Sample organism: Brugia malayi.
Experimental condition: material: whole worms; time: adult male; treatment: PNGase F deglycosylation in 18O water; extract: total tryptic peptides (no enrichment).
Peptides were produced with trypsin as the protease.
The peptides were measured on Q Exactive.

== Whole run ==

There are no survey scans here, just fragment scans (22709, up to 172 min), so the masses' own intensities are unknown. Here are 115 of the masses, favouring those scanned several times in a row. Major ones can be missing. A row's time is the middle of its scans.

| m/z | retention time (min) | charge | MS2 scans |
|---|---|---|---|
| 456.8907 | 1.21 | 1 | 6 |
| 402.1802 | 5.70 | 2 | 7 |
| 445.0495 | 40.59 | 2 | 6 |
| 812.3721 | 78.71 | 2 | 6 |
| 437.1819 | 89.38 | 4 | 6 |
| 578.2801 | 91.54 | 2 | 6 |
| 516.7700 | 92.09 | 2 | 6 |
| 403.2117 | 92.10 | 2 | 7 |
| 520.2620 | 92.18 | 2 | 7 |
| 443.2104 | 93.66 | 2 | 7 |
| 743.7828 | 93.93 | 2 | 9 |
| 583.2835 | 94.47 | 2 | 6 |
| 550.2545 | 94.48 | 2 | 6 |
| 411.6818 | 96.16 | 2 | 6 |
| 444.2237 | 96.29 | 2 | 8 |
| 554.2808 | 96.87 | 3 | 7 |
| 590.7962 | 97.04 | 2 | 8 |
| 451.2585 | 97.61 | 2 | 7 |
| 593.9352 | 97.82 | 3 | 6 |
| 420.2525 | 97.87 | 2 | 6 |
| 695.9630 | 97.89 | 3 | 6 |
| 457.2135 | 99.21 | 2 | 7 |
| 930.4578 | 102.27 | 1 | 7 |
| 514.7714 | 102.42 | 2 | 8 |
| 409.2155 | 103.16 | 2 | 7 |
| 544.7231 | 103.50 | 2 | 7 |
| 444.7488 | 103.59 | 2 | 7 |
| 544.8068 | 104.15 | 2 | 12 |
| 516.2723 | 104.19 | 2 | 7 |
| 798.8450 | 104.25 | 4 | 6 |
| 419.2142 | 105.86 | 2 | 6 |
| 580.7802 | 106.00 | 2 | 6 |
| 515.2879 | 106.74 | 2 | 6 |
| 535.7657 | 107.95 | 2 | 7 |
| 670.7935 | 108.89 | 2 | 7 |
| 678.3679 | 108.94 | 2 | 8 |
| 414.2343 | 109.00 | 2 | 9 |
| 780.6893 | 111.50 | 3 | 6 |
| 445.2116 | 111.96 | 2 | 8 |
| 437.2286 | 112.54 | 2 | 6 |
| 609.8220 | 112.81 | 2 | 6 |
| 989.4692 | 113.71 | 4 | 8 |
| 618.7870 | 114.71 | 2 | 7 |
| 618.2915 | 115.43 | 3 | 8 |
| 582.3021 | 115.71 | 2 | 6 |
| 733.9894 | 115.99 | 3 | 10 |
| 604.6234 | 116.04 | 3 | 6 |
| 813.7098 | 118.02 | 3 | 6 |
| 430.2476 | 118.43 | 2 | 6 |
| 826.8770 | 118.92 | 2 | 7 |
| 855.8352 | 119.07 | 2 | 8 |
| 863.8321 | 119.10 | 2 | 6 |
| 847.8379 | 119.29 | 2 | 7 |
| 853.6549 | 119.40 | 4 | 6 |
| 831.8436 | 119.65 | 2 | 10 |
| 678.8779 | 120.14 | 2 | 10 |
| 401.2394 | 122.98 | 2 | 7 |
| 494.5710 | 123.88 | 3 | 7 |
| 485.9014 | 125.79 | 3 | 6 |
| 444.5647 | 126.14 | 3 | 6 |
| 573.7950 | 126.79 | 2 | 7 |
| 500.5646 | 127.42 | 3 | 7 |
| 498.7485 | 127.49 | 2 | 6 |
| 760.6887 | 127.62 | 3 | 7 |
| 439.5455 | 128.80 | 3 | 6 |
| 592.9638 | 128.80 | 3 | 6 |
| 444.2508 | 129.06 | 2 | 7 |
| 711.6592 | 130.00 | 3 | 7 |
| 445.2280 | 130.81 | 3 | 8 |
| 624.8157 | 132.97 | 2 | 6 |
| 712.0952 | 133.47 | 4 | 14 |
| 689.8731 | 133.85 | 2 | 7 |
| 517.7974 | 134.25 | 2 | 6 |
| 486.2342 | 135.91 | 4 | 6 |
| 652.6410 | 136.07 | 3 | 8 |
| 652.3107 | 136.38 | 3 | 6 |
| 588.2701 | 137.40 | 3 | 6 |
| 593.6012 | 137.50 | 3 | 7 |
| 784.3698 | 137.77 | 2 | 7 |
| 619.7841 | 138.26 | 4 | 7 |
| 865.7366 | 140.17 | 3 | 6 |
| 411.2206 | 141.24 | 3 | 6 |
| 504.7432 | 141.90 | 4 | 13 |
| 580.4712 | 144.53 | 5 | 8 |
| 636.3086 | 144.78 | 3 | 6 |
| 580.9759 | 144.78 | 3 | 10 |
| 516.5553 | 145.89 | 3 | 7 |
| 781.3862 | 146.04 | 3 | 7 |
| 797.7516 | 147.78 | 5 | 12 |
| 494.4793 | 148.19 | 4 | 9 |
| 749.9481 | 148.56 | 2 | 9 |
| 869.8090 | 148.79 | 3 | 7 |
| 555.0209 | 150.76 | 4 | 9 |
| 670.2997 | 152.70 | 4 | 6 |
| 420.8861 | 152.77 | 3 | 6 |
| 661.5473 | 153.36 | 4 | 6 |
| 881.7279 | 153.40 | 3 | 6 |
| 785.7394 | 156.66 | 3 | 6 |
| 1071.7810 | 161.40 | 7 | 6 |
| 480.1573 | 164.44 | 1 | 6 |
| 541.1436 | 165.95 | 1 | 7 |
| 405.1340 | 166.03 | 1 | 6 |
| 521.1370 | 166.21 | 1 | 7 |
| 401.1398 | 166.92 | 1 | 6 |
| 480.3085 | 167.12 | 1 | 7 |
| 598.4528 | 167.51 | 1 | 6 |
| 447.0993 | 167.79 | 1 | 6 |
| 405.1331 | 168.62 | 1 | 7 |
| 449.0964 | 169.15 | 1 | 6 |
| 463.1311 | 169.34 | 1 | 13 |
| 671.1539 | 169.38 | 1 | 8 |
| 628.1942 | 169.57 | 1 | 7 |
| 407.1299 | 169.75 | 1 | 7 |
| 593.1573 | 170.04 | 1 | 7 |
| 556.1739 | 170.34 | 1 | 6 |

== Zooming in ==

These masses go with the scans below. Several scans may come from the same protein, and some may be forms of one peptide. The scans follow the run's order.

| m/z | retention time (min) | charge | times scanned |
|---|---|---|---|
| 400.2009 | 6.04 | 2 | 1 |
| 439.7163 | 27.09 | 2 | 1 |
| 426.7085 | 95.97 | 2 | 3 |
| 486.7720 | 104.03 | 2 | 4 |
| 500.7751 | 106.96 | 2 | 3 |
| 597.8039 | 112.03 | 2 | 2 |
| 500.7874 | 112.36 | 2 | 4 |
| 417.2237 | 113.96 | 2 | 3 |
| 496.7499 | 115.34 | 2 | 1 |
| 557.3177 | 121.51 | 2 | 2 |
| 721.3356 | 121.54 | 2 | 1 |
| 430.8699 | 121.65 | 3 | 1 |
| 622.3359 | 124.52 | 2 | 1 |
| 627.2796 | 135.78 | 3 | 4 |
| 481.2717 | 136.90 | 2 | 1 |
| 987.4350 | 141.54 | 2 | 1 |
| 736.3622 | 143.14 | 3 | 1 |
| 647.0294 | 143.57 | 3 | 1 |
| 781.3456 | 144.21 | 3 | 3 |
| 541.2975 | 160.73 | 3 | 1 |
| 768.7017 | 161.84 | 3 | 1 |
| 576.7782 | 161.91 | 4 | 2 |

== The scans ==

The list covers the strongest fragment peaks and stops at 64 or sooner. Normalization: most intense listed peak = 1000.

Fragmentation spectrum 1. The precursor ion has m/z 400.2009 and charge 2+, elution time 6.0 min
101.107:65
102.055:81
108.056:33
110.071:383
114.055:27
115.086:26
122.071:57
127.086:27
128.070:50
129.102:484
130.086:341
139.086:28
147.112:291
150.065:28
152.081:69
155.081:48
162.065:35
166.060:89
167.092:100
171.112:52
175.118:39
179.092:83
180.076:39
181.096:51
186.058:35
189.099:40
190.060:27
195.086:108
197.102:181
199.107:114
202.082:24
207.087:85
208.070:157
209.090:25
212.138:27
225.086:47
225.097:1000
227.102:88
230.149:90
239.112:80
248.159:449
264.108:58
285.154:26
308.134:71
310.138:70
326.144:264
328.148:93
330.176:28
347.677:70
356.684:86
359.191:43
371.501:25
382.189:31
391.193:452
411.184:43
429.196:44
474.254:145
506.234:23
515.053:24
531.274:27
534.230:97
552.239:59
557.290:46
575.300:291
Peak identities: y1 at 147.11 | y2 at 248.16 | y4 at 474.25 | y5 at 575.30 | y6++ at 356.68 | b2 at 225.10 | b3 at 326.14 | b5 at 552.24 | y1-H2O at 129.10 | y1-NH3 at 130.09 | y2-H2O at 230.15 | y3-H2O at 359.19 | y5-H2O at 557.29 | y6-H2O++ at 347.68 | b2-H2O at 207.09 | b3-H2O at 308.13 | b5-H2O at 534.23 | a2 at 197.10 | parent-H2O++ at 391.19 | internal TP-CO at 171.11 | internal TP-H2O at 181.10 | internal TP at 199.11 | internal PE-H2O at 209.09 | internal PE at 227.10 | internal HT at 239.11 | internal TPE-H2O at 310.14 | internal TPE at 328.15 | internal TPET at 429.20 | imm. K at 101.11 | imm. E at 102.06 | imm. H at 110.07
Proposed sequence: SHTPETK (99%)
Source protein: Bm8873, isoform c (Bm8873, A0A4E9FG11)

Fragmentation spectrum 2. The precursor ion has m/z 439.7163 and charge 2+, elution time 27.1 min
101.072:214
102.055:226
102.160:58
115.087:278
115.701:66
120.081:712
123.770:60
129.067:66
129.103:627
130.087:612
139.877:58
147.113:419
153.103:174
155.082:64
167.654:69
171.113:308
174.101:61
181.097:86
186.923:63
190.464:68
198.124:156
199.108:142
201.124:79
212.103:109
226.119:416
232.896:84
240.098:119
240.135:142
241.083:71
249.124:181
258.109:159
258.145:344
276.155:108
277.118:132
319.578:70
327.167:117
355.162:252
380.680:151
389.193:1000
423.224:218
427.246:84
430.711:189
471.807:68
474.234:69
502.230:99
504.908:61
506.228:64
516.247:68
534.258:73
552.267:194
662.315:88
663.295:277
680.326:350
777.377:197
Peak identities: y1 at 147.11 | y2 at 276.16 | y3 at 423.22 | y4 at 552.27 | y5 at 680.33 | y6 at 777.38 | y6++ at 389.19 | b2 at 199.11 | b3 at 327.17 | y1-H2O at 129.10 | y1-NH3 at 130.09 | y2-H2O at 258.15 | y4-H2O at 534.26 | y5-H2O at 662.32 | y5-NH3 at 663.30 | y6-NH3++ at 380.68 | b2-H2O at 181.10 | a2 at 171.11 | parent-H2O++ at 430.71 | internal PQ-CO at 198.12 | internal PQ at 226.12 | internal QE-H2O at 240.10 | internal EF-CO at 249.12 | internal QE at 258.11 | internal EF at 277.12 | internal PQE at 355.16 | internal PQEF at 502.23 | imm. Q at 101.07 | imm. E at 102.06 | imm. F at 120.08
Proposed sequence: TPQEFEK (99%)
Source protein: Protein disulfide-isomerase (Bma-pdi-3, A0A0J9Y434)

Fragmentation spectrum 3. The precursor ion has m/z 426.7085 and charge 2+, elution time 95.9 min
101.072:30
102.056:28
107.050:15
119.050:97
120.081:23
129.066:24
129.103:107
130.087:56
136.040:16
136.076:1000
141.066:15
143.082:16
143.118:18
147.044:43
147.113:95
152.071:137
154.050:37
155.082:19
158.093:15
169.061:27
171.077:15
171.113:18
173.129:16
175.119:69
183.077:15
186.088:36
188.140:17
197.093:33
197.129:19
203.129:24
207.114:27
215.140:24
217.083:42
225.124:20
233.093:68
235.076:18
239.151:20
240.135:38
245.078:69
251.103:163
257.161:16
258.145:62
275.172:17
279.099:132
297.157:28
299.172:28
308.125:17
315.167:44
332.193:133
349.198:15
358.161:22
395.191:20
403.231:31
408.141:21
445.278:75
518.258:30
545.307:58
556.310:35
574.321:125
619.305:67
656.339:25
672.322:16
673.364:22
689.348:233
Peak identities: y1 at 147.11 | y2 at 275.17 | y3 at 332.19 | y4 at 445.28 | y5 at 574.32 | y6 at 689.35 | b2 at 279.10 | b3 at 408.14 | y1-H2O at 129.10 | y1-NH3 at 130.09 | y2-H2O at 257.16 | y2-NH3 at 258.15 | y3-NH3 at 315.17 | y5-H2O at 556.31 | y6-NH3 at 672.32 | a2 at 251.10 | internal LG-CO at 143.12 | internal GQ-CO at 158.09 | internal LG at 171.11 | internal GQ at 186.09 | internal DE-CO at 217.08 | internal DE at 245.08 | internal LGQ at 299.17 | internal DEL at 358.16 | imm. Q at 101.07 | imm. E at 102.06 | imm. Y at 136.08
Proposed sequence: YDELGQK (99%)
Source protein: Protein disulfide-isomerase (Bma-pdi-3, A0A0J9Y434)

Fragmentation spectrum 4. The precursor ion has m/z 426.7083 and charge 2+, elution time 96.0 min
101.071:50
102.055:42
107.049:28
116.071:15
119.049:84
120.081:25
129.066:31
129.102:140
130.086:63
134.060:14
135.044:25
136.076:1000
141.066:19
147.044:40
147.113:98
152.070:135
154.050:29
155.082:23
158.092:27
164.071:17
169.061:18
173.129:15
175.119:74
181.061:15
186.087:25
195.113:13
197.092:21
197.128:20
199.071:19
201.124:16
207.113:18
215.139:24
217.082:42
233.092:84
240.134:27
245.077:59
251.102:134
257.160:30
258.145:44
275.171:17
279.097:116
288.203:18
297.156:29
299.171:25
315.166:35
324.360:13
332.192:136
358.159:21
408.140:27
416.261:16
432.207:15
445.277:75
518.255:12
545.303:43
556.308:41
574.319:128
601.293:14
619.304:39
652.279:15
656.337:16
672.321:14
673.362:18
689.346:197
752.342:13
The same precursor as scan 3 and at about the same time. Shared peaks include scan 3's b2, b3, y1, y2, y3, y4, y5 and y6.
Peak identities: y1 at 147.11 | y2 at 275.17 | y3 at 332.19 | y4 at 445.28 | y5 at 574.32 | y6 at 689.35 | b2 at 279.10 | b3 at 408.14 | y1-H2O at 129.10 | y1-NH3 at 130.09 | y2-H2O at 257.16 | y2-NH3 at 258.15 | y3-NH3 at 315.17 | y5-H2O at 556.31 | y6-NH3 at 672.32 | a2 at 251.10 | internal GQ-CO at 158.09 | internal GQ at 186.09 | internal DE-CO at 217.08 | internal DE at 245.08 | internal LGQ at 299.17 | internal DEL at 358.16 | imm. Q at 101.07 | imm. E at 102.06 | imm. Y at 136.08
Proposed sequence: YDELGQK (99%)
Source protein: Protein disulfide-isomerase (Bma-pdi-3, A0A0J9Y434)

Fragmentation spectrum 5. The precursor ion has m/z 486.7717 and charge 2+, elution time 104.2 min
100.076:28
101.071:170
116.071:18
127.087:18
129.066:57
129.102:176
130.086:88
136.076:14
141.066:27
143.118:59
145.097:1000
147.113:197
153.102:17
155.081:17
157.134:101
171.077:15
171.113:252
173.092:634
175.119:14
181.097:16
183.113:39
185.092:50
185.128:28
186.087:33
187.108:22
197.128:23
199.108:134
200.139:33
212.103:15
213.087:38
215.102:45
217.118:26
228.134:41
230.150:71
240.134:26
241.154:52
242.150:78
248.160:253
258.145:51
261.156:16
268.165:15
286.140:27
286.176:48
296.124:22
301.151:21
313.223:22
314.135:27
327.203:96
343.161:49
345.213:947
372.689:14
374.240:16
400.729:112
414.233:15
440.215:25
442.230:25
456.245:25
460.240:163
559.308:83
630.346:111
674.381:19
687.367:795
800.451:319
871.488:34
Peak identities: y1 at 147.11 | y2 at 248.16 | y3 at 345.21 | y4 at 460.24 | y5 at 559.31 | y6 at 630.35 | y7 at 687.37 | y8 at 800.45 | y8++ at 400.73 | y9 at 871.49 | b2 at 173.09 | b3 at 286.18 | b5 at 414.23 | y1-H2O at 129.10 | y1-NH3 at 130.09 | y2-H2O at 230.15 | y3-H2O at 327.20 | y4-H2O at 442.23 | b2-H2O at 155.08 | b3-H2O at 268.17 | a2 at 145.10 | internal GA-CO at 101.07 | internal GA at 129.07 | internal IG-CO at 143.12 | internal AI-CO at 157.13 | internal IG at 171.11 | internal PT-H2O at 181.10 | internal DP-CO at 185.09 | internal AI at 185.13 | internal VD-CO at 187.11 | internal PT at 199.11 | internal DP at 213.09 | internal VD at 215.10 | internal GAV at 228.13 | internal AIG at 242.15 | internal AVD at 286.14 | internal DPT-H2O at 296.12 | internal DPT at 314.14 | internal GAVD at 343.16
Proposed sequence: TAIGAVDPTK (99%)
Source protein: Bm10819 (Bm10819, A0A0J9Y1N4)

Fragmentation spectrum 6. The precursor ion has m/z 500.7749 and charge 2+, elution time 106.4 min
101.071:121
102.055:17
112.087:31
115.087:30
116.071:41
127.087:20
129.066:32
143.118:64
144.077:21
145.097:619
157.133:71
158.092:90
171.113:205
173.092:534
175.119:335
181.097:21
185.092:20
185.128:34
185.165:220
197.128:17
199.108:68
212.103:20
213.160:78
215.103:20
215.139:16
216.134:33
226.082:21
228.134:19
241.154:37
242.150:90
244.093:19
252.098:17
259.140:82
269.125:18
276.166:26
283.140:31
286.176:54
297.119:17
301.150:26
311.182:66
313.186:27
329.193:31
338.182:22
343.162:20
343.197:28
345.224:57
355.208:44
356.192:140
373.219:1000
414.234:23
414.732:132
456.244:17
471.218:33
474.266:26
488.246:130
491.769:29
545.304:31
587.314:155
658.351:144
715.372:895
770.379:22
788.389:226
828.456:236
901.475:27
Peak identities: y1 at 175.12 | y2 at 276.17 | y3 at 373.22 | y4 at 488.25 | y5 at 587.31 | y6 at 658.35 | y7 at 715.37 | y8 at 828.46 | y8++ at 414.73 | b2 at 173.09 | b3 at 286.18 | b4 at 343.20 | b5 at 414.23 | y1-NH3 at 158.09 | y2-NH3 at 259.14 | y3-H2O at 355.21 | y3-NH3 at 356.19 | y4-NH3 at 471.22 | a2 at 145.10 | parent-H2O++ at 491.77 | internal GA-CO at 101.07 | internal GA at 129.07 | internal IG-CO at 143.12 | internal AI-CO at 157.13 | internal IG at 171.11 | internal PT-H2O at 181.10 | internal AI at 185.13 | internal PT at 199.11 | internal VD at 215.10 | internal GAV at 228.13 | internal AIG at 242.15 | internal AIGA at 313.19 | internal GAVD at 343.16 | imm. R-NH3 at 112.09
Proposed sequence: TAIGAVDPTR (99%)
Source protein: Bm10819 (Bm10819, A0A0J9Y1N4)

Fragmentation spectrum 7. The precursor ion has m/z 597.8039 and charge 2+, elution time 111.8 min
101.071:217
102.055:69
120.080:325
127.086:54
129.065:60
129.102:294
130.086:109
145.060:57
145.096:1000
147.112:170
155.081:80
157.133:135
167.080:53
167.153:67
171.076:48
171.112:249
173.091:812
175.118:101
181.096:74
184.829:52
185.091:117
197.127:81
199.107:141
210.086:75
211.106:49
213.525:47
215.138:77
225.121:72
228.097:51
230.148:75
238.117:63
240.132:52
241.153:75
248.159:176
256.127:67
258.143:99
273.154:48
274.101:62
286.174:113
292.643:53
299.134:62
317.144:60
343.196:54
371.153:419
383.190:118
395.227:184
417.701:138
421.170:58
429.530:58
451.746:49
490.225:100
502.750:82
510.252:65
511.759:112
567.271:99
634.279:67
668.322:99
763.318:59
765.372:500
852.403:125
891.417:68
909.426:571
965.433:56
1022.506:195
Peak identities: y1 at 147.11 | y2 at 248.16 | y3 at 395.23 | y4 at 510.25 | y5 at 567.27 | y6 at 668.32 | y7 at 765.37 | y7++ at 383.19 | y8 at 852.40 | y9 at 909.43 | y10 at 1022.51 | y10++ at 511.76 | b2 at 173.09 | b3 at 286.17 | b4 at 343.20 | y1-H2O at 129.10 | y1-NH3 at 130.09 | y2-H2O at 230.15 | y8-H2O++ at 417.70 | y9-H2O at 891.42 | y10-H2O++ at 502.75 | b2-H2O at 155.08 | a2 at 145.10 | internal GS at 145.06 | internal SP-H2O at 167.08 | internal IG at 171.11 | internal PT-H2O at 181.10 | internal SP at 185.09 | internal PT at 199.11 | internal PTG-H2O at 238.12 | internal IGS-H2O at 240.13 | internal PTG at 256.13 | internal IGS at 258.14 | internal TGD at 274.10 | internal PTGD at 371.15 | internal TGDF at 421.17 | imm. F at 120.08
Proposed sequence: TAIGSPTGDFTK (99%)
Source protein: Bm10819 (Bm10819, A0A0J9Y1N4)

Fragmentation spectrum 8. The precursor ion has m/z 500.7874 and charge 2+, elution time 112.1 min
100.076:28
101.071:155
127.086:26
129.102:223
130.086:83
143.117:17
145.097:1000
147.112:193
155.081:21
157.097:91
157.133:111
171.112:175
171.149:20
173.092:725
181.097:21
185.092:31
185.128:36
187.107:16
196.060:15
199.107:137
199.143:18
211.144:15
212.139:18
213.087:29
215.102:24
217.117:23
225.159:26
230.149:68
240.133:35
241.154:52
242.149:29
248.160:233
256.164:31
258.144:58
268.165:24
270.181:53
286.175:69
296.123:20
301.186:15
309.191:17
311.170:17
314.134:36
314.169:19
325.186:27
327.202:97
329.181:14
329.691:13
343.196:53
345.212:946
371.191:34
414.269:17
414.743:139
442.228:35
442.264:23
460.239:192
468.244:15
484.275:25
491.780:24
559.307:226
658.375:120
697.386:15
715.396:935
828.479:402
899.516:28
Peak identities: y1 at 147.11 | y2 at 248.16 | y3 at 345.21 | y4 at 460.24 | y5 at 559.31 | y6 at 658.38 | y6++ at 329.69 | y7 at 715.40 | y8 at 828.48 | y8++ at 414.74 | y9 at 899.52 | b2 at 173.09 | b3 at 286.18 | b4 at 343.20 | b5 at 442.26 | y1-H2O at 129.10 | y1-NH3 at 130.09 | y2-H2O at 230.15 | y3-H2O at 327.20 | y4-H2O at 442.23 | y7-H2O at 697.39 | b2-H2O at 155.08 | b3-H2O at 268.17 | b4-H2O at 325.19 | a2 at 145.10 | a5 at 414.27 | parent-H2O++ at 491.78 | internal IG-CO at 143.12 | internal GV at 157.10 | internal AI-CO at 157.13 | internal IG at 171.11 | internal VV-CO at 171.15 | internal PT-H2O at 181.10 | internal DP-CO at 185.09 | internal AI at 185.13 | internal VD-CO at 187.11 | internal PT at 199.11 | internal VV at 199.14 | internal DP at 213.09 | internal VD at 215.10 | internal AIG at 242.15 | internal GVV at 256.16 | internal IGV at 270.18 | internal DPT-H2O at 296.12 | internal DPT at 314.13 | internal VVD at 314.17 | internal GVVD at 371.19
Proposed sequence: TAIGVVDPTK (99%)
Source protein: Bm10819 (Bm10819, A0A0J9Y1N4)

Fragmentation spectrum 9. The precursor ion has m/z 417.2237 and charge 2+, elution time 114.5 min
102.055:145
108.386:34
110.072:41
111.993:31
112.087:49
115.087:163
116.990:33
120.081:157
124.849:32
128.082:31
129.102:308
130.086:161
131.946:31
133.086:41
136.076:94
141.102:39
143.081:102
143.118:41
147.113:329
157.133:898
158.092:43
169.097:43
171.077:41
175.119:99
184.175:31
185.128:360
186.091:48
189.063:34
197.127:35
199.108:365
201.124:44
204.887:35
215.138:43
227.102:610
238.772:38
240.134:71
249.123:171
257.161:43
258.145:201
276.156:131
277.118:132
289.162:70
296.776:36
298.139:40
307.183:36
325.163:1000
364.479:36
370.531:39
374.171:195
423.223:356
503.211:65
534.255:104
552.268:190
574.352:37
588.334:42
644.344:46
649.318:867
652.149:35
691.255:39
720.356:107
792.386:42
Peak identities: y1 at 147.11 | y2 at 276.16 | y3 at 423.22 | y4 at 552.27 | y5 at 649.32 | y5++ at 325.16 | y6 at 720.36 | b2 at 185.13 | y1-H2O at 129.10 | y1-NH3 at 130.09 | y2-H2O at 258.15 | y4-H2O at 534.26 | a2 at 157.13 | internal AP-CO at 141.10 | internal AP at 169.10 | internal PE-CO at 199.11 | internal PE at 227.10 | internal EF-CO at 249.12 | internal EF at 277.12 | internal APE at 298.14 | internal PEF at 374.17 | internal PEFE at 503.21 | imm. E at 102.06 | imm. F at 120.08
Proposed sequence: LAPEFEK (99%)
Source protein: Protein disulfide-isomerase (Bma-pdi-3, A0A0J9Y434)

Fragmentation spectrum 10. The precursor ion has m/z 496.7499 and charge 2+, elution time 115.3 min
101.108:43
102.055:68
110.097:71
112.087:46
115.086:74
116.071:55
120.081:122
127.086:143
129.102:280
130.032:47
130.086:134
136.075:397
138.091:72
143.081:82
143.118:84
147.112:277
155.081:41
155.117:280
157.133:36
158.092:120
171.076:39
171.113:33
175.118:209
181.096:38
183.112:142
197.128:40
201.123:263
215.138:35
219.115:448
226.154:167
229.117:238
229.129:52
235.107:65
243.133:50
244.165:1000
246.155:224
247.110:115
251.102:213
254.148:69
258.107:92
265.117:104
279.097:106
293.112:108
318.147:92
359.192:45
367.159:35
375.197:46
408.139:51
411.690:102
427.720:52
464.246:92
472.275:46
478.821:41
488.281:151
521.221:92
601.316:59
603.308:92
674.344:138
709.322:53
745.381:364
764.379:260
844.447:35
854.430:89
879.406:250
Peak identities: y1 at 147.11 | y2 at 244.17 | y3 at 359.19 | y4 at 472.28 | y5 at 601.32 | y6 at 764.38 | y7 at 879.41 | b2 at 229.12 | b4 at 521.22 | y1-H2O at 129.10 | y1-NH3 at 130.09 | y2-H2O at 226.15 | a2 at 201.12 | internal DYE at 408.14 | imm. K at 101.11 | imm. E at 102.06 | imm. Y at 136.08
Proposed sequence: IDYELDPK (99%)
Source protein: Protein disulfide-isomerase (Bma-pdi-3, A0A0J9Y434)

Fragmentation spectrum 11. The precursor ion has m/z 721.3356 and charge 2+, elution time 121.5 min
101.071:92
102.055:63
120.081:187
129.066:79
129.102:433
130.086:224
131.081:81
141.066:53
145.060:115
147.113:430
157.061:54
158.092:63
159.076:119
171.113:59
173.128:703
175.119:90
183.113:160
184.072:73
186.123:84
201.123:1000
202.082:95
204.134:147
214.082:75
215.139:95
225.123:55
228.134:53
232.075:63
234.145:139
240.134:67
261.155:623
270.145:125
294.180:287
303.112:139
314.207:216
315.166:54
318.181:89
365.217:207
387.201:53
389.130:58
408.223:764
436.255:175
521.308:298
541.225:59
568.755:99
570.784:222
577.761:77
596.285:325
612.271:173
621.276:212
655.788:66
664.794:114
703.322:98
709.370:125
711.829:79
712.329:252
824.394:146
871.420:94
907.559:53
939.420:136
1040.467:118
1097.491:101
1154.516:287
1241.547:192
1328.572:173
Peak identities: y1 at 147.11 | y2 at 294.18 | y3 at 365.22 | y4 at 436.26 | y5 at 596.29 | y6 at 709.37 | y7 at 824.39 | y8 at 939.42 | y9 at 1040.47 | y10 at 1097.49 | y11 at 1154.52 | y11++ at 577.76 | y12 at 1241.55 | y12++ at 621.28 | y13 at 1328.57 | y13++ at 664.79 | b2 at 201.12 | y1-H2O at 129.10 | y1-NH3 at 130.09 | y11-H2O++ at 568.76 | y12-H2O++ at 612.27 | y13-H2O++ at 655.79 | b2-H2O at 183.11 | b3-H2O at 270.15 | a2 at 173.13 | parent-H2O++ at 712.33 | internal GT-CO at 131.08 | internal GT-H2O at 141.07 | internal SG at 145.06 | internal GT at 159.08 | internal SGG-H2O at 184.07 | internal SGG at 202.08 | internal C(+57.02)A at 232.08 | internal C(+57.02)AA at 303.11 | internal GTDD at 389.13 | imm. F at 120.08
Proposed sequence: LSSGGTDDIC(+57.02)AAFK (99%)
Source protein: Bm8873, isoform c (Bm8873, A0A4E9FG11)

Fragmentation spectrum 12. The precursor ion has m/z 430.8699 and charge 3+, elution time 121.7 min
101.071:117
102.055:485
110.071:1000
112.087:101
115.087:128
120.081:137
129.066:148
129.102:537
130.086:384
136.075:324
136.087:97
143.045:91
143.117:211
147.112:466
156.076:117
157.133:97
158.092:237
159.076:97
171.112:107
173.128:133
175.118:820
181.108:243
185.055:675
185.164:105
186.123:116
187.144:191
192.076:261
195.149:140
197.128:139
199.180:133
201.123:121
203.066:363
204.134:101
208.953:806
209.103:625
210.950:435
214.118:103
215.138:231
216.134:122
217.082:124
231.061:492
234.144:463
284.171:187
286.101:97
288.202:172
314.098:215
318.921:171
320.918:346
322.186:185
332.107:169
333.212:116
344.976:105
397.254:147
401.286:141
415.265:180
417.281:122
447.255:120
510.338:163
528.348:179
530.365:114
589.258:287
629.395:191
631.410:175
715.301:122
Peak identities: y1 at 147.11 | y2 at 234.14 | y3 at 333.21 | y4 at 447.26 | y10++ at 589.26 | b3 at 322.19 | b6 at 715.30 | y1-H2O at 129.10 | y1-NH3 at 130.09 | y2-H2O at 216.13 | a2 at 157.13 | imm. E at 102.06 | imm. H at 110.07 | imm. Y at 136.08
Proposed sequence: IAHYDDENVSK (99%)
Source protein: Bm8873, isoform c (Bm8873, A0A4E9FG11)

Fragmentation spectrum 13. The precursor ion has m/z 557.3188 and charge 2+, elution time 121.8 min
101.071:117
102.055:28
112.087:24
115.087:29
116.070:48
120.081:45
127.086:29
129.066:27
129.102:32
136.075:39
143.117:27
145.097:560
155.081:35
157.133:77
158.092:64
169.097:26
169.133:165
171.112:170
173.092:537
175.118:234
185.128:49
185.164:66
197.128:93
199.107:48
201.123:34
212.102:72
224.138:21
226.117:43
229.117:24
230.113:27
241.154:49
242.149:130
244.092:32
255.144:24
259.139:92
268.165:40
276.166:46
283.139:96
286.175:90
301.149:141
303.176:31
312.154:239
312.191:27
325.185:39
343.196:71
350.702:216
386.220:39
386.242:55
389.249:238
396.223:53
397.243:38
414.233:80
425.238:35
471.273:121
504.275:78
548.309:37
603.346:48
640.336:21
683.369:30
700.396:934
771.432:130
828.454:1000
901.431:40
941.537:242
Peak identities: y1 at 175.12 | y2 at 276.17 | y3 at 389.25 | y4 at 504.28 | y5 at 603.35 | y6 at 700.40 | y6++ at 350.70 | y7 at 771.43 | y7++ at 386.22 | y8 at 828.45 | y9 at 941.54 | y9++ at 471.27 | b2 at 173.09 | b3 at 286.18 | b4 at 343.20 | b5 at 414.23 | y1-NH3 at 158.09 | y2-NH3 at 259.14 | y6-NH3 at 683.37 | b2-H2O at 155.08 | b3-H2O at 268.17 | b4-H2O at 325.19 | b5-H2O at 396.22 | a2 at 145.10 | parent-H2O++ at 548.31 | internal GA-CO at 101.07 | internal GA at 129.07 | internal IG-CO at 143.12 | internal AI-CO at 157.13 | internal AP at 169.10 | internal PV-CO at 169.13 | internal IG at 171.11 | internal AI at 185.13 | internal PV at 197.13 | internal DL-CO at 201.12 | internal GAP at 226.12 | internal DL at 229.12 | internal AIG at 242.15 | internal PVD at 312.15 | internal PVDL at 425.24 | imm. R-NH3 at 112.09
Proposed sequence: TAIGAPVDLTR (99%)
Source protein: Bm10819 (Bm10819, A0A0J9Y1N4)

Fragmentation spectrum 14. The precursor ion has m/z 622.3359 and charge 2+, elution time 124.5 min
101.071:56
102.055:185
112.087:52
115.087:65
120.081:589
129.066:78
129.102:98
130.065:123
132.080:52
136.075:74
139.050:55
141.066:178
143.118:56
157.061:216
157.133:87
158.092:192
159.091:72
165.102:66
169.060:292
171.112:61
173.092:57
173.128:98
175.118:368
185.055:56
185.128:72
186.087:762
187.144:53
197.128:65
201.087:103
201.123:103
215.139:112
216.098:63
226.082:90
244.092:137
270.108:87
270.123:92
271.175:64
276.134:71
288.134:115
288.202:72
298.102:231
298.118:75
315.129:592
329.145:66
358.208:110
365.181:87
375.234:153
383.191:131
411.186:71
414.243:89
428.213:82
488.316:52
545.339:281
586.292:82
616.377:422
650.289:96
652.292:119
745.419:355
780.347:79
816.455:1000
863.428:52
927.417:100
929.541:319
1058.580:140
Peak identities: y1 at 175.12 | y2 at 288.20 | y3 at 375.23 | y4 at 488.32 | y5 at 545.34 | y6 at 616.38 | y7 at 745.42 | y8 at 816.46 | y9 at 929.54 | y10 at 1058.58 | b2 at 186.09 | b3 at 315.13 | b4 at 428.21 | y2-NH3 at 271.18 | y3-NH3 at 358.21 | b2-NH3 at 169.06 | b3-NH3 at 298.10 | b4-NH3 at 411.19 | a2 at 158.09 | internal AG-CO at 101.07 | internal AG at 129.07 | internal GI-CO at 143.12 | internal IA-CO at 157.13 | internal GI at 171.11 | internal AE-CO at 173.09 | internal IS-CO at 173.13 | internal IA at 185.13 | internal AE at 201.09 | internal IS at 201.12 | internal NE-CO at 216.10 | internal NE-H2O at 226.08 | internal NE at 244.09 | internal AEAG at 329.15 | imm. E at 102.06 | imm. R-NH3 at 112.09
Proposed sequence: ANEIAEAGISLR (99%)
Source protein: Bm8873, isoform c (Bm8873, A0A4E9FG11)

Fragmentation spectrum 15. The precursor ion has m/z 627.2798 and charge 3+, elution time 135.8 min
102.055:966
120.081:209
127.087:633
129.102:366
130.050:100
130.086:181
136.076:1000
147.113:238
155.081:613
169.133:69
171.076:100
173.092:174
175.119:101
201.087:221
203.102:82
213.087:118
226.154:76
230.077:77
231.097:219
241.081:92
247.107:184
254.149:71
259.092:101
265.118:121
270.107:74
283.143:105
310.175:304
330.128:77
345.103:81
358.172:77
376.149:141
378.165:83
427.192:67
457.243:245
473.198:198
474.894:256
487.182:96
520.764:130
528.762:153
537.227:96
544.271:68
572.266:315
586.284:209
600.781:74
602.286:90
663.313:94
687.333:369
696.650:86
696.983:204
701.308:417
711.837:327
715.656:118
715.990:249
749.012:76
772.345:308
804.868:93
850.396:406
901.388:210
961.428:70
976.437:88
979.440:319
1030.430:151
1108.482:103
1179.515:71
Peak identities: y1 at 147.11 | y2 at 310.18 | y3 at 457.24 | y4 at 586.28 | y5 at 687.33 | y6 at 850.40 | y7 at 979.44 | y8 at 1108.48 | y9 at 1179.52 | b3 at 358.17 | b4 at 473.20 | b5 at 572.27 | b6 at 701.31 | b7 at 772.35 | b8 at 901.39 | b9 at 1030.43 | y1-H2O at 129.10 | y1-NH3 at 130.09 | y7-H2O at 961.43 | b3-NH3++ at 171.08 | b7-NH3++ at 378.17 | a5 at 544.27 | internal EA-CO at 173.09 | internal EA at 201.09 | internal TE-CO at 203.10 | internal TE-H2O at 213.09 | internal ND at 230.08 | internal TE at 231.10 | internal EE-H2O at 241.08 | internal YT-H2O at 247.11 | internal EE at 259.09 | internal YT at 265.12 | internal DDV at 330.13 | internal NDD at 345.10 | imm. E at 102.06 | imm. F at 120.08 | imm. Y at 136.08
Proposed sequence: KNDDVEAEEYTEFYK (99%)
Source protein: BMA-ENPL-1, isoform b (bma-enpl-1, A0A1P6C609)

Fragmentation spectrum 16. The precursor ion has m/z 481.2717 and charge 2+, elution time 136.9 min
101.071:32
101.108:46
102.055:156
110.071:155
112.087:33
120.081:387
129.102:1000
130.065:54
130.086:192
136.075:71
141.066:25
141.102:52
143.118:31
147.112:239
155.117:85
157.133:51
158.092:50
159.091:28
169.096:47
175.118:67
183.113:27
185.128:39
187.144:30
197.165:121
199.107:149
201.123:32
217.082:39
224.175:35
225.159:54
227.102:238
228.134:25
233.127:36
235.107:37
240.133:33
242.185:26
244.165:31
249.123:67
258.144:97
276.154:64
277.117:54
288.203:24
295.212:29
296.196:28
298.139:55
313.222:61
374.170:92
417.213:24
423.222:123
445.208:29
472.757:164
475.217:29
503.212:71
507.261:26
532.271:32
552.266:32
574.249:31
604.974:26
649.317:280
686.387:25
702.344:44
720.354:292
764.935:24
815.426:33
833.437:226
Against scan 9, the neutral mass is about 128.10 Da heavier. Recurring here: scan 9's y1, y2, y3, y4, y5 and y6. Shifted by that mass: that scan's b2 to 313.22 (b3 here).
Peak identities: y1 at 147.11 | y2 at 276.15 | y3 at 423.22 | y4 at 552.27 | y5 at 649.32 | y6 at 720.35 | y7 at 833.44 | b2 at 242.19 | b3 at 313.22 | b6 at 686.39 | b7 at 815.43 | y1-H2O at 129.10 | y1-NH3 at 130.09 | y2-H2O at 258.14 | y6-H2O at 702.34 | b2-H2O at 224.18 | b2-NH3 at 225.16 | b3-H2O at 295.21 | b3-NH3 at 296.20 | a1 at 101.11 | parent-NH3++ at 472.76 | internal AP-CO at 141.10 | internal LA-CO at 157.13 | internal AP at 169.10 | internal LA at 185.13 | internal PE-CO at 199.11 | internal PE at 227.10 | internal EF-CO at 249.12 | internal EF at 277.12 | internal APE at 298.14 | internal PEF at 374.17 | internal APEF at 445.21 | internal PEFE at 503.21 | imm. E at 102.06 | imm. F at 120.08
Proposed sequence: KLAPEFEK (99%)
Source protein: Protein disulfide-isomerase (Bma-pdi-3, A0A0J9Y434)

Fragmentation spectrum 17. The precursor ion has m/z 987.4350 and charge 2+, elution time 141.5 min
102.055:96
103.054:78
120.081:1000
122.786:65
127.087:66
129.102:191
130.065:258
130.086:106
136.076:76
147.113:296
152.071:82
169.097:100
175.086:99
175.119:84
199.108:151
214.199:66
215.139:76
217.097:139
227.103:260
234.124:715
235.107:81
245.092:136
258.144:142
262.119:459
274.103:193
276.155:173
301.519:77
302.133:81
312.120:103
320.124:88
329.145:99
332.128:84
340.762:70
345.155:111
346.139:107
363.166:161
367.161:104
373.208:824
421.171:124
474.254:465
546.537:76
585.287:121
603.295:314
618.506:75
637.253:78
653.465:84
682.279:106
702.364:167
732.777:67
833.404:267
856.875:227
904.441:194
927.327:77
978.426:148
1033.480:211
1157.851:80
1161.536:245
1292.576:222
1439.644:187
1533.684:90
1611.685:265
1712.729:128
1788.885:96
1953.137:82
Peak identities: y1 at 147.11 | y2 at 276.16 | y3 at 373.21 | y4 at 474.25 | y5 at 603.30 | y6 at 702.36 | y7 at 833.40 | y8 at 904.44 | y9 at 1033.48 | y10 at 1161.54 | y11 at 1292.58 | y12 at 1439.64 | y14 at 1611.69 | y15 at 1712.73 | y15++ at 856.88 | b2 at 262.12 | b3 at 363.17 | b6 at 682.28 | y1-H2O at 129.10 | y1-NH3 at 130.09 | y2-H2O at 258.14 | y5-H2O at 585.29 | b2-NH3 at 245.09 | b3-H2O at 345.16 | b3-NH3 at 346.14 | a2 at 234.12 | parent-H2O++ at 978.43 | internal TP at 199.11 | internal PE at 227.10 | internal TGD at 274.10 | internal GDF at 320.12 | internal QEA at 329.15 | internal EAM at 332.13 | internal FTGD at 421.17 | imm. E at 102.06 | imm. F at 120.08
Proposed sequence: NFTGDFMQEAMVETPEK (99%)
Source protein: Bm8873, isoform c (Bm8873, A0A4E9FG11)

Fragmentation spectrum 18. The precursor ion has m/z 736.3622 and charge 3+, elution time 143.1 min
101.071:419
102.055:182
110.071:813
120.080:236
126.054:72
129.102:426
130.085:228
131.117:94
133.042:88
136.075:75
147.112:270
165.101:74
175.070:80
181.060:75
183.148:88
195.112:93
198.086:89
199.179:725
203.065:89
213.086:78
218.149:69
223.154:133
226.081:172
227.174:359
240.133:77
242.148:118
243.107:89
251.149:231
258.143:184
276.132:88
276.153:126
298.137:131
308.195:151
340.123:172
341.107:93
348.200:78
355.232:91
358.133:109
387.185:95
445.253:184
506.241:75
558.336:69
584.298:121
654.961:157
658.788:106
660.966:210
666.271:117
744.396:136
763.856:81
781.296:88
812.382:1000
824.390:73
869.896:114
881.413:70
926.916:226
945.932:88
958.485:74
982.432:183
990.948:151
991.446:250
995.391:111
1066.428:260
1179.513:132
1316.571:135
Peak identities: y1 at 147.11 | y2 at 276.15 | y4 at 506.24 | y5 at 666.27 | y6 at 781.30 | y8 at 995.39 | y9 at 1066.43 | y10 at 1179.51 | y11 at 1316.57 | y11++ at 658.79 | y13++ at 763.86 | y14++ at 812.38 | y15++ at 869.90 | y16++ at 926.92 | y17++ at 990.95 | y17+++ at 660.97 | b2 at 227.17 | b3 at 355.23 | b5 at 584.30 | y1-H2O at 129.10 | y1-NH3 at 130.09 | y2-H2O at 258.14 | y3-H2O at 387.19 | y17-NH3++ at 982.43 | a2 at 199.18 | internal PP at 195.11 | internal DP at 213.09 | internal IH-CO at 223.15 | internal LQ at 242.15 | internal QN at 243.11 | internal IH at 251.15 | internal PPI at 308.20 | internal PIH at 348.20 | internal QND at 358.13 | internal PPIH at 445.25 | internal PPIHL at 558.34 | imm. Q at 101.07 | imm. E at 102.06 | imm. H at 110.07 | imm. C(cam) at 133.04 | y17++ M+1 at 991.45
Proposed sequence: LLQNDPPIHLADVDC(+57.02)TEEK (99%)
Source protein: Protein disulfide-isomerase (Bma-pdi-3, A0A0J9Y434)

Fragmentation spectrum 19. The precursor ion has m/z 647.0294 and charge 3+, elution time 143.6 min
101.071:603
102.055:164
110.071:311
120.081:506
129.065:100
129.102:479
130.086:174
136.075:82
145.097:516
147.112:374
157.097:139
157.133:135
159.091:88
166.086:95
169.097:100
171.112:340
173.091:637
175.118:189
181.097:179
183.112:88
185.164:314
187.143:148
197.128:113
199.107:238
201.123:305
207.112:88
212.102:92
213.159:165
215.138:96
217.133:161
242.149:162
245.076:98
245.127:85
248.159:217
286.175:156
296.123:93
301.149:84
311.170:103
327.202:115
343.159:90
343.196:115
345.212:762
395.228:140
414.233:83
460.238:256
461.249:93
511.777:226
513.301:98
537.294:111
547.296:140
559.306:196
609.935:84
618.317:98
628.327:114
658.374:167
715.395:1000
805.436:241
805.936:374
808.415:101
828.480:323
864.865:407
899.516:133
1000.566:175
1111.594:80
Compared with scan 8, the neutral mass is about 938.51 Da heavier. The peaks in common include scan 8's y2, y3, y4, y5, y6, y7, y8 and y9.
Peak identities: y1 at 147.11 | y2 at 248.16 | y3 at 345.21 | y4 at 460.24 | y5 at 559.31 | y6 at 658.37 | y7 at 715.40 | y8 at 828.48 | y9 at 899.52 | y10 at 1000.57 | b2 at 173.09 | b3 at 286.18 | b4 at 343.20 | b5 at 414.23 | b6 at 513.30 | b7 at 628.33 | b12 at 1111.59 | y1-H2O at 129.10 | y1-NH3 at 130.09 | y3-H2O at 327.20 | b9-H2O at 808.42 | a2 at 145.10 | internal GA-CO at 101.07 | internal GA at 129.07 | internal GV at 157.10 | internal IG at 171.11 | internal PT-H2O at 181.10 | internal TL-CO at 187.14 | internal TL-H2O at 197.13 | internal PT at 199.11 | internal TL at 215.14 | internal AIG at 242.15 | internal GAVD at 343.16
Proposed sequence: TAIGAVDPTLTAIGVVDPTK (99%)
Source protein: Bm10819 (Bm10819, A0A0J9Y1N4)

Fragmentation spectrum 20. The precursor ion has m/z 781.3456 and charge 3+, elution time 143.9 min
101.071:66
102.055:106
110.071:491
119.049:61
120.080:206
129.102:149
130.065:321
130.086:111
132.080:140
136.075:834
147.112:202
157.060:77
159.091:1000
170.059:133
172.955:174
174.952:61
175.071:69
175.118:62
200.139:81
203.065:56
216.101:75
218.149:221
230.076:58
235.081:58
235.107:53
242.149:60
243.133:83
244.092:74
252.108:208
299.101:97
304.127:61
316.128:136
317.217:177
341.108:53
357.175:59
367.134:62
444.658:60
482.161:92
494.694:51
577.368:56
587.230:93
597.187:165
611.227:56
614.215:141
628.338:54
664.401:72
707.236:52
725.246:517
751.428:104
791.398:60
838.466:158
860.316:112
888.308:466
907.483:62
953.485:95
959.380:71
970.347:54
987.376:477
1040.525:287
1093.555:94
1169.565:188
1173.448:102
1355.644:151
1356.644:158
Peak identities: y1 at 147.11 | y2 at 218.15 | y3 at 317.22 | y5 at 577.37 | y6 at 664.40 | y7 at 751.43 | y8 at 838.47 | y9 at 953.49 | y10 at 1040.53 | y11 at 1169.57 | y12 at 1355.64 | b2 at 252.11 | b3 at 367.13 | b4 at 482.16 | b5 at 597.19 | b6 at 725.25 | b7 at 888.31 | b7++ at 444.66 | b8 at 987.38 | b9 at 1173.45 | b9++ at 587.23 | y1-H2O at 129.10 | y1-NH3 at 130.09 | y2-H2O at 200.14 | b2-NH3 at 235.08 | b6-H2O at 707.24 | b8-NH3 at 970.35 | a7 at 860.32 | a8 at 959.38 | internal SS-H2O at 157.06 | internal SS at 175.07 | internal SD at 203.07 | internal ND at 230.08 | internal SF at 235.11 | internal DQ at 244.09 | internal WE at 316.13 | imm. Q at 101.07 | imm. E at 102.06 | imm. H at 110.07 | imm. F at 120.08 | imm. Y at 136.08 | imm. W at 159.09 | y12 M+1 at 1356.64
Proposed sequence: HNDDDQYVWESDSSSFIVAK (99%)
Source protein: BMA-ENPL-1, isoform b (bma-enpl-1, A0A1P6C609)

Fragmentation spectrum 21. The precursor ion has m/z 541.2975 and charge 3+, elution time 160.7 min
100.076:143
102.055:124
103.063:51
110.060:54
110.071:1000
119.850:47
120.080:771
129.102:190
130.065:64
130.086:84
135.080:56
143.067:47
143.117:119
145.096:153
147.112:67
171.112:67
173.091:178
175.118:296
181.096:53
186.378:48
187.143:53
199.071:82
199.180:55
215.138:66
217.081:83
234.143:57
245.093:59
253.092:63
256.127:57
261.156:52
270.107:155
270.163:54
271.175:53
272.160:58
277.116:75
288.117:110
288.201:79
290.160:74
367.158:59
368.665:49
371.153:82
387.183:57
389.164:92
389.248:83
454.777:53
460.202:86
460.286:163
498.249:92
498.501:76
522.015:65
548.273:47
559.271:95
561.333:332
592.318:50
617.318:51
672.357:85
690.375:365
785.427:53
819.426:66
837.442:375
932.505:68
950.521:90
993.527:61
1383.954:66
Peak identities: y1 at 175.12 | y2 at 288.20 | y3 at 389.25 | y4 at 460.29 | y5 at 561.33 | y6 at 690.38 | y7 at 837.44 | y8 at 950.52 | b2 at 173.09 | b3 at 288.12 | b4 at 389.16 | b5 at 460.20 | b6 at 559.27 | b7 at 672.36 | b9 at 932.51 | y2-NH3 at 271.18 | y7-H2O at 819.43 | b3-H2O at 270.11 | b4-H2O at 371.15 | a2 at 145.10 | internal AV-CO at 143.12 | internal AV at 171.11 | internal TL-CO at 187.14 | internal TD-H2O at 199.07 | internal TL at 215.14 | internal TD at 217.08 | internal LF at 261.16 | internal TAV at 272.16 | internal FE at 277.12 | internal DTAV at 387.18 | imm. E at 102.06 | imm. F at 120.08
Proposed sequence: ATDTAVLLFETATLR (99%)
Source protein: BMA-ENPL-1, isoform b (bma-enpl-1, A0A1P6C609)

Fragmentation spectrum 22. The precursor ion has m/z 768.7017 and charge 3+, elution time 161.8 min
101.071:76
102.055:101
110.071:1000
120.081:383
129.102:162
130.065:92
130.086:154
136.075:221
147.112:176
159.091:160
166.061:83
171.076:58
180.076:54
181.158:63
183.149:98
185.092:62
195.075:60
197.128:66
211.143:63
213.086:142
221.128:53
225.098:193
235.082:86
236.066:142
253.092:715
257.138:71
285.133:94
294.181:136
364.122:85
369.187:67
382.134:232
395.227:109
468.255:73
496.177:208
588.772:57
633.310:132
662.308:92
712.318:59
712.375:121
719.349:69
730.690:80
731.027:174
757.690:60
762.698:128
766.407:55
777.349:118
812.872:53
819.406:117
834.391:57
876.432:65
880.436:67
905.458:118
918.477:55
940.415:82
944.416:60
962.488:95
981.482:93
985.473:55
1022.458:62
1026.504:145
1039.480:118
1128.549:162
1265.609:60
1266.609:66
Peak identities: y1 at 147.11 | y2 at 294.18 | y3 at 395.23 | y8 at 880.44 | y9 at 981.48 | y10 at 1128.55 | y11 at 1265.61 | y11++ at 633.31 | y18++ at 1026.50 | b2 at 253.09 | b3 at 382.13 | b4 at 496.18 | b7 at 777.35 | b8 at 940.42 | b9 at 1039.48 | b10++ at 588.77 | b11++ at 662.31 | b14++ at 812.87 | y1-H2O at 129.10 | y1-NH3 at 130.09 | b2-H2O at 235.08 | b3-H2O at 364.12 | b9-NH3 at 1022.46 | a2 at 225.10 | parent-H2O+++ at 762.70 | internal PL-CO at 183.15 | internal PL at 211.14 | internal HF-CO at 257.14 | internal HF at 285.13 | imm. E at 102.06 | imm. H at 110.07 | imm. F at 120.08 | imm. Y at 136.08 | y11 M+1 at 1266.61
Proposed sequence: DHENPLAYVHFTAEGEVTFK (99%)
Source protein: BMA-ENPL-1, isoform b (bma-enpl-1, A0A1P6C609)

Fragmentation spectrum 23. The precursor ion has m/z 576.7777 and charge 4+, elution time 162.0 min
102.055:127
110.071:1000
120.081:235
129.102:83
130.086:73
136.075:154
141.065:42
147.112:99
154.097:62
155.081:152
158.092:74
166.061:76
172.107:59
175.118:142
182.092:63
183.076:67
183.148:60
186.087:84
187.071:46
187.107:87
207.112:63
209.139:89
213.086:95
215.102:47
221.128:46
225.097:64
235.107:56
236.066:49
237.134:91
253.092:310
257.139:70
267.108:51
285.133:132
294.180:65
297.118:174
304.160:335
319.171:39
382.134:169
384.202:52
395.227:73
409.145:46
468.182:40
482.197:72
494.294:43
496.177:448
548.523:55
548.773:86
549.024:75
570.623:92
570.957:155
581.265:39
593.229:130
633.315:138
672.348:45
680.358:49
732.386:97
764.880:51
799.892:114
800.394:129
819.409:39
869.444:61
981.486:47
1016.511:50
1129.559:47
The same neutral mass as scan 22, at another charge and at about the same time. The peaks in common include that scan's b2, b3, b4, y1, y2, y3, y9 and y11++.
Peak identities: y1 at 147.11 | y2 at 294.18 | y3 at 395.23 | y4 at 494.29 | y6 at 680.36 | y9 at 981.49 | y11++ at 633.32 | y14++ at 799.89 | b2 at 253.09 | b3 at 382.13 | b4 at 496.18 | b5 at 593.23 | b5++ at 297.12 | y1-H2O at 129.10 | y1-NH3 at 130.09 | a2 at 225.10 | a4 at 468.18 | internal EG at 187.07 | internal AY-CO at 207.11 | internal VH-CO at 209.14 | internal AY at 235.11 | internal VH at 237.13 | internal HF-CO at 257.14 | internal HE at 267.11 | internal HF at 285.13 | internal VHF at 384.20 | imm. E at 102.06 | imm. H at 110.07 | imm. F at 120.08 | imm. Y at 136.08 | y14++ M+1 at 800.39
Proposed sequence: DHENPLAYVHFTAEGEVTFK (99%)
Source protein: BMA-ENPL-1, isoform b (bma-enpl-1, A0A1P6C609)

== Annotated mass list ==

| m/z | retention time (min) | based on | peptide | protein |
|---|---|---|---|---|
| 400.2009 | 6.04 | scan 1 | SHTPETK | Bm8873, isoform c (A0A4E9FG11) |
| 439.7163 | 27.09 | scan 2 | TPQEFEK | Bma-pdi-3 |
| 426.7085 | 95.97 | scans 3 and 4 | YDELGQK | Bma-pdi-3 |
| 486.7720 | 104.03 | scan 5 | TAIGAVDPTK | Bm10819 (A0A0J9Y1N4) |
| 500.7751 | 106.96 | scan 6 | TAIGAVDPTR | Bm10819 (A0A0J9Y1N4) |
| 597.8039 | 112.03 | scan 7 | TAIGSPTGDFTK | Bm10819 (A0A0J9Y1N4) |
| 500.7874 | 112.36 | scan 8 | TAIGVVDPTK | Bm10819 (A0A0J9Y1N4) |
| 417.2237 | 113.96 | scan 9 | LAPEFEK | Bma-pdi-3 |
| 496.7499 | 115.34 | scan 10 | IDYELDPK | Bma-pdi-3 |
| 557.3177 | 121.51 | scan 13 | TAIGAPVDLTR | Bm10819 (A0A0J9Y1N4) |
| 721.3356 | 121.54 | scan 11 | LSSGGTDDIC(+57.02)AAFK | Bm8873, isoform c (A0A4E9FG11) |
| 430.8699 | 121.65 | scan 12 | IAHYDDENVSK | Bm8873, isoform c (A0A4E9FG11) |
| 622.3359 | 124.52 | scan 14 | ANEIAEAGISLR | Bm8873, isoform c (A0A4E9FG11) |
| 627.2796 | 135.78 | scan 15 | KNDDVEAEEYTEFYK | bma-enpl-1 |
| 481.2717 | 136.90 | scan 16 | KLAPEFEK | Bma-pdi-3 |
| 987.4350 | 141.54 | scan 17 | NFTGDFMQEAMVETPEK | Bm8873, isoform c (A0A4E9FG11) |
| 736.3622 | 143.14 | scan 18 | LLQNDPPIHLADVDC(+57.02)TEEK | Bma-pdi-3 |
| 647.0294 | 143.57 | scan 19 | TAIGAVDPTLTAIGVVDPTK | Bm10819 (A0A0J9Y1N4) |
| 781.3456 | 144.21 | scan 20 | HNDDDQYVWESDSSSFIVAK | bma-enpl-1 |
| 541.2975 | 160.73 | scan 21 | ATDTAVLLFETATLR | bma-enpl-1 |
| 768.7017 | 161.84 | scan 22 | DHENPLAYVHFTAEGEVTFK | bma-enpl-1 |
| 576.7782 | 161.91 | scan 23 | DHENPLAYVHFTAEGEVTFK | bma-enpl-1 |

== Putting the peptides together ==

- Scans 1, 11, 12, 14 and 17: 5 peptides of Bm8873, isoform c (Bm8873, A0A4E9FG11). These scans cover residues 327-333, 484-500, 548-558, 883-894 and 904-917 of its 920 residues.
- Scans 2, 3, 4, 9, 10, 16 and 18: 6 peptides of Protein disulfide-isomerase (Bma-pdi-3, A0A0J9Y434). These scans cover residues 62-69, 74-92, 144-150, 267-274 and 409-415 of its 497 residues.
- Scans 5, 6, 7, 8, 13 and 19: 6 peptides of Bm10819 (Bm10819, A0A0J9Y1N4). These scans cover residues 108-147 and 218-240 of its 337 residues.
- Scans 15, 20, 21, 22 and 23: 4 peptides of BMA-ENPL-1, isoform b (bma-enpl-1, A0A1P6C609). These scans cover residues 223-242, 351-365, 370-389 and 713-727 of its 789 residues.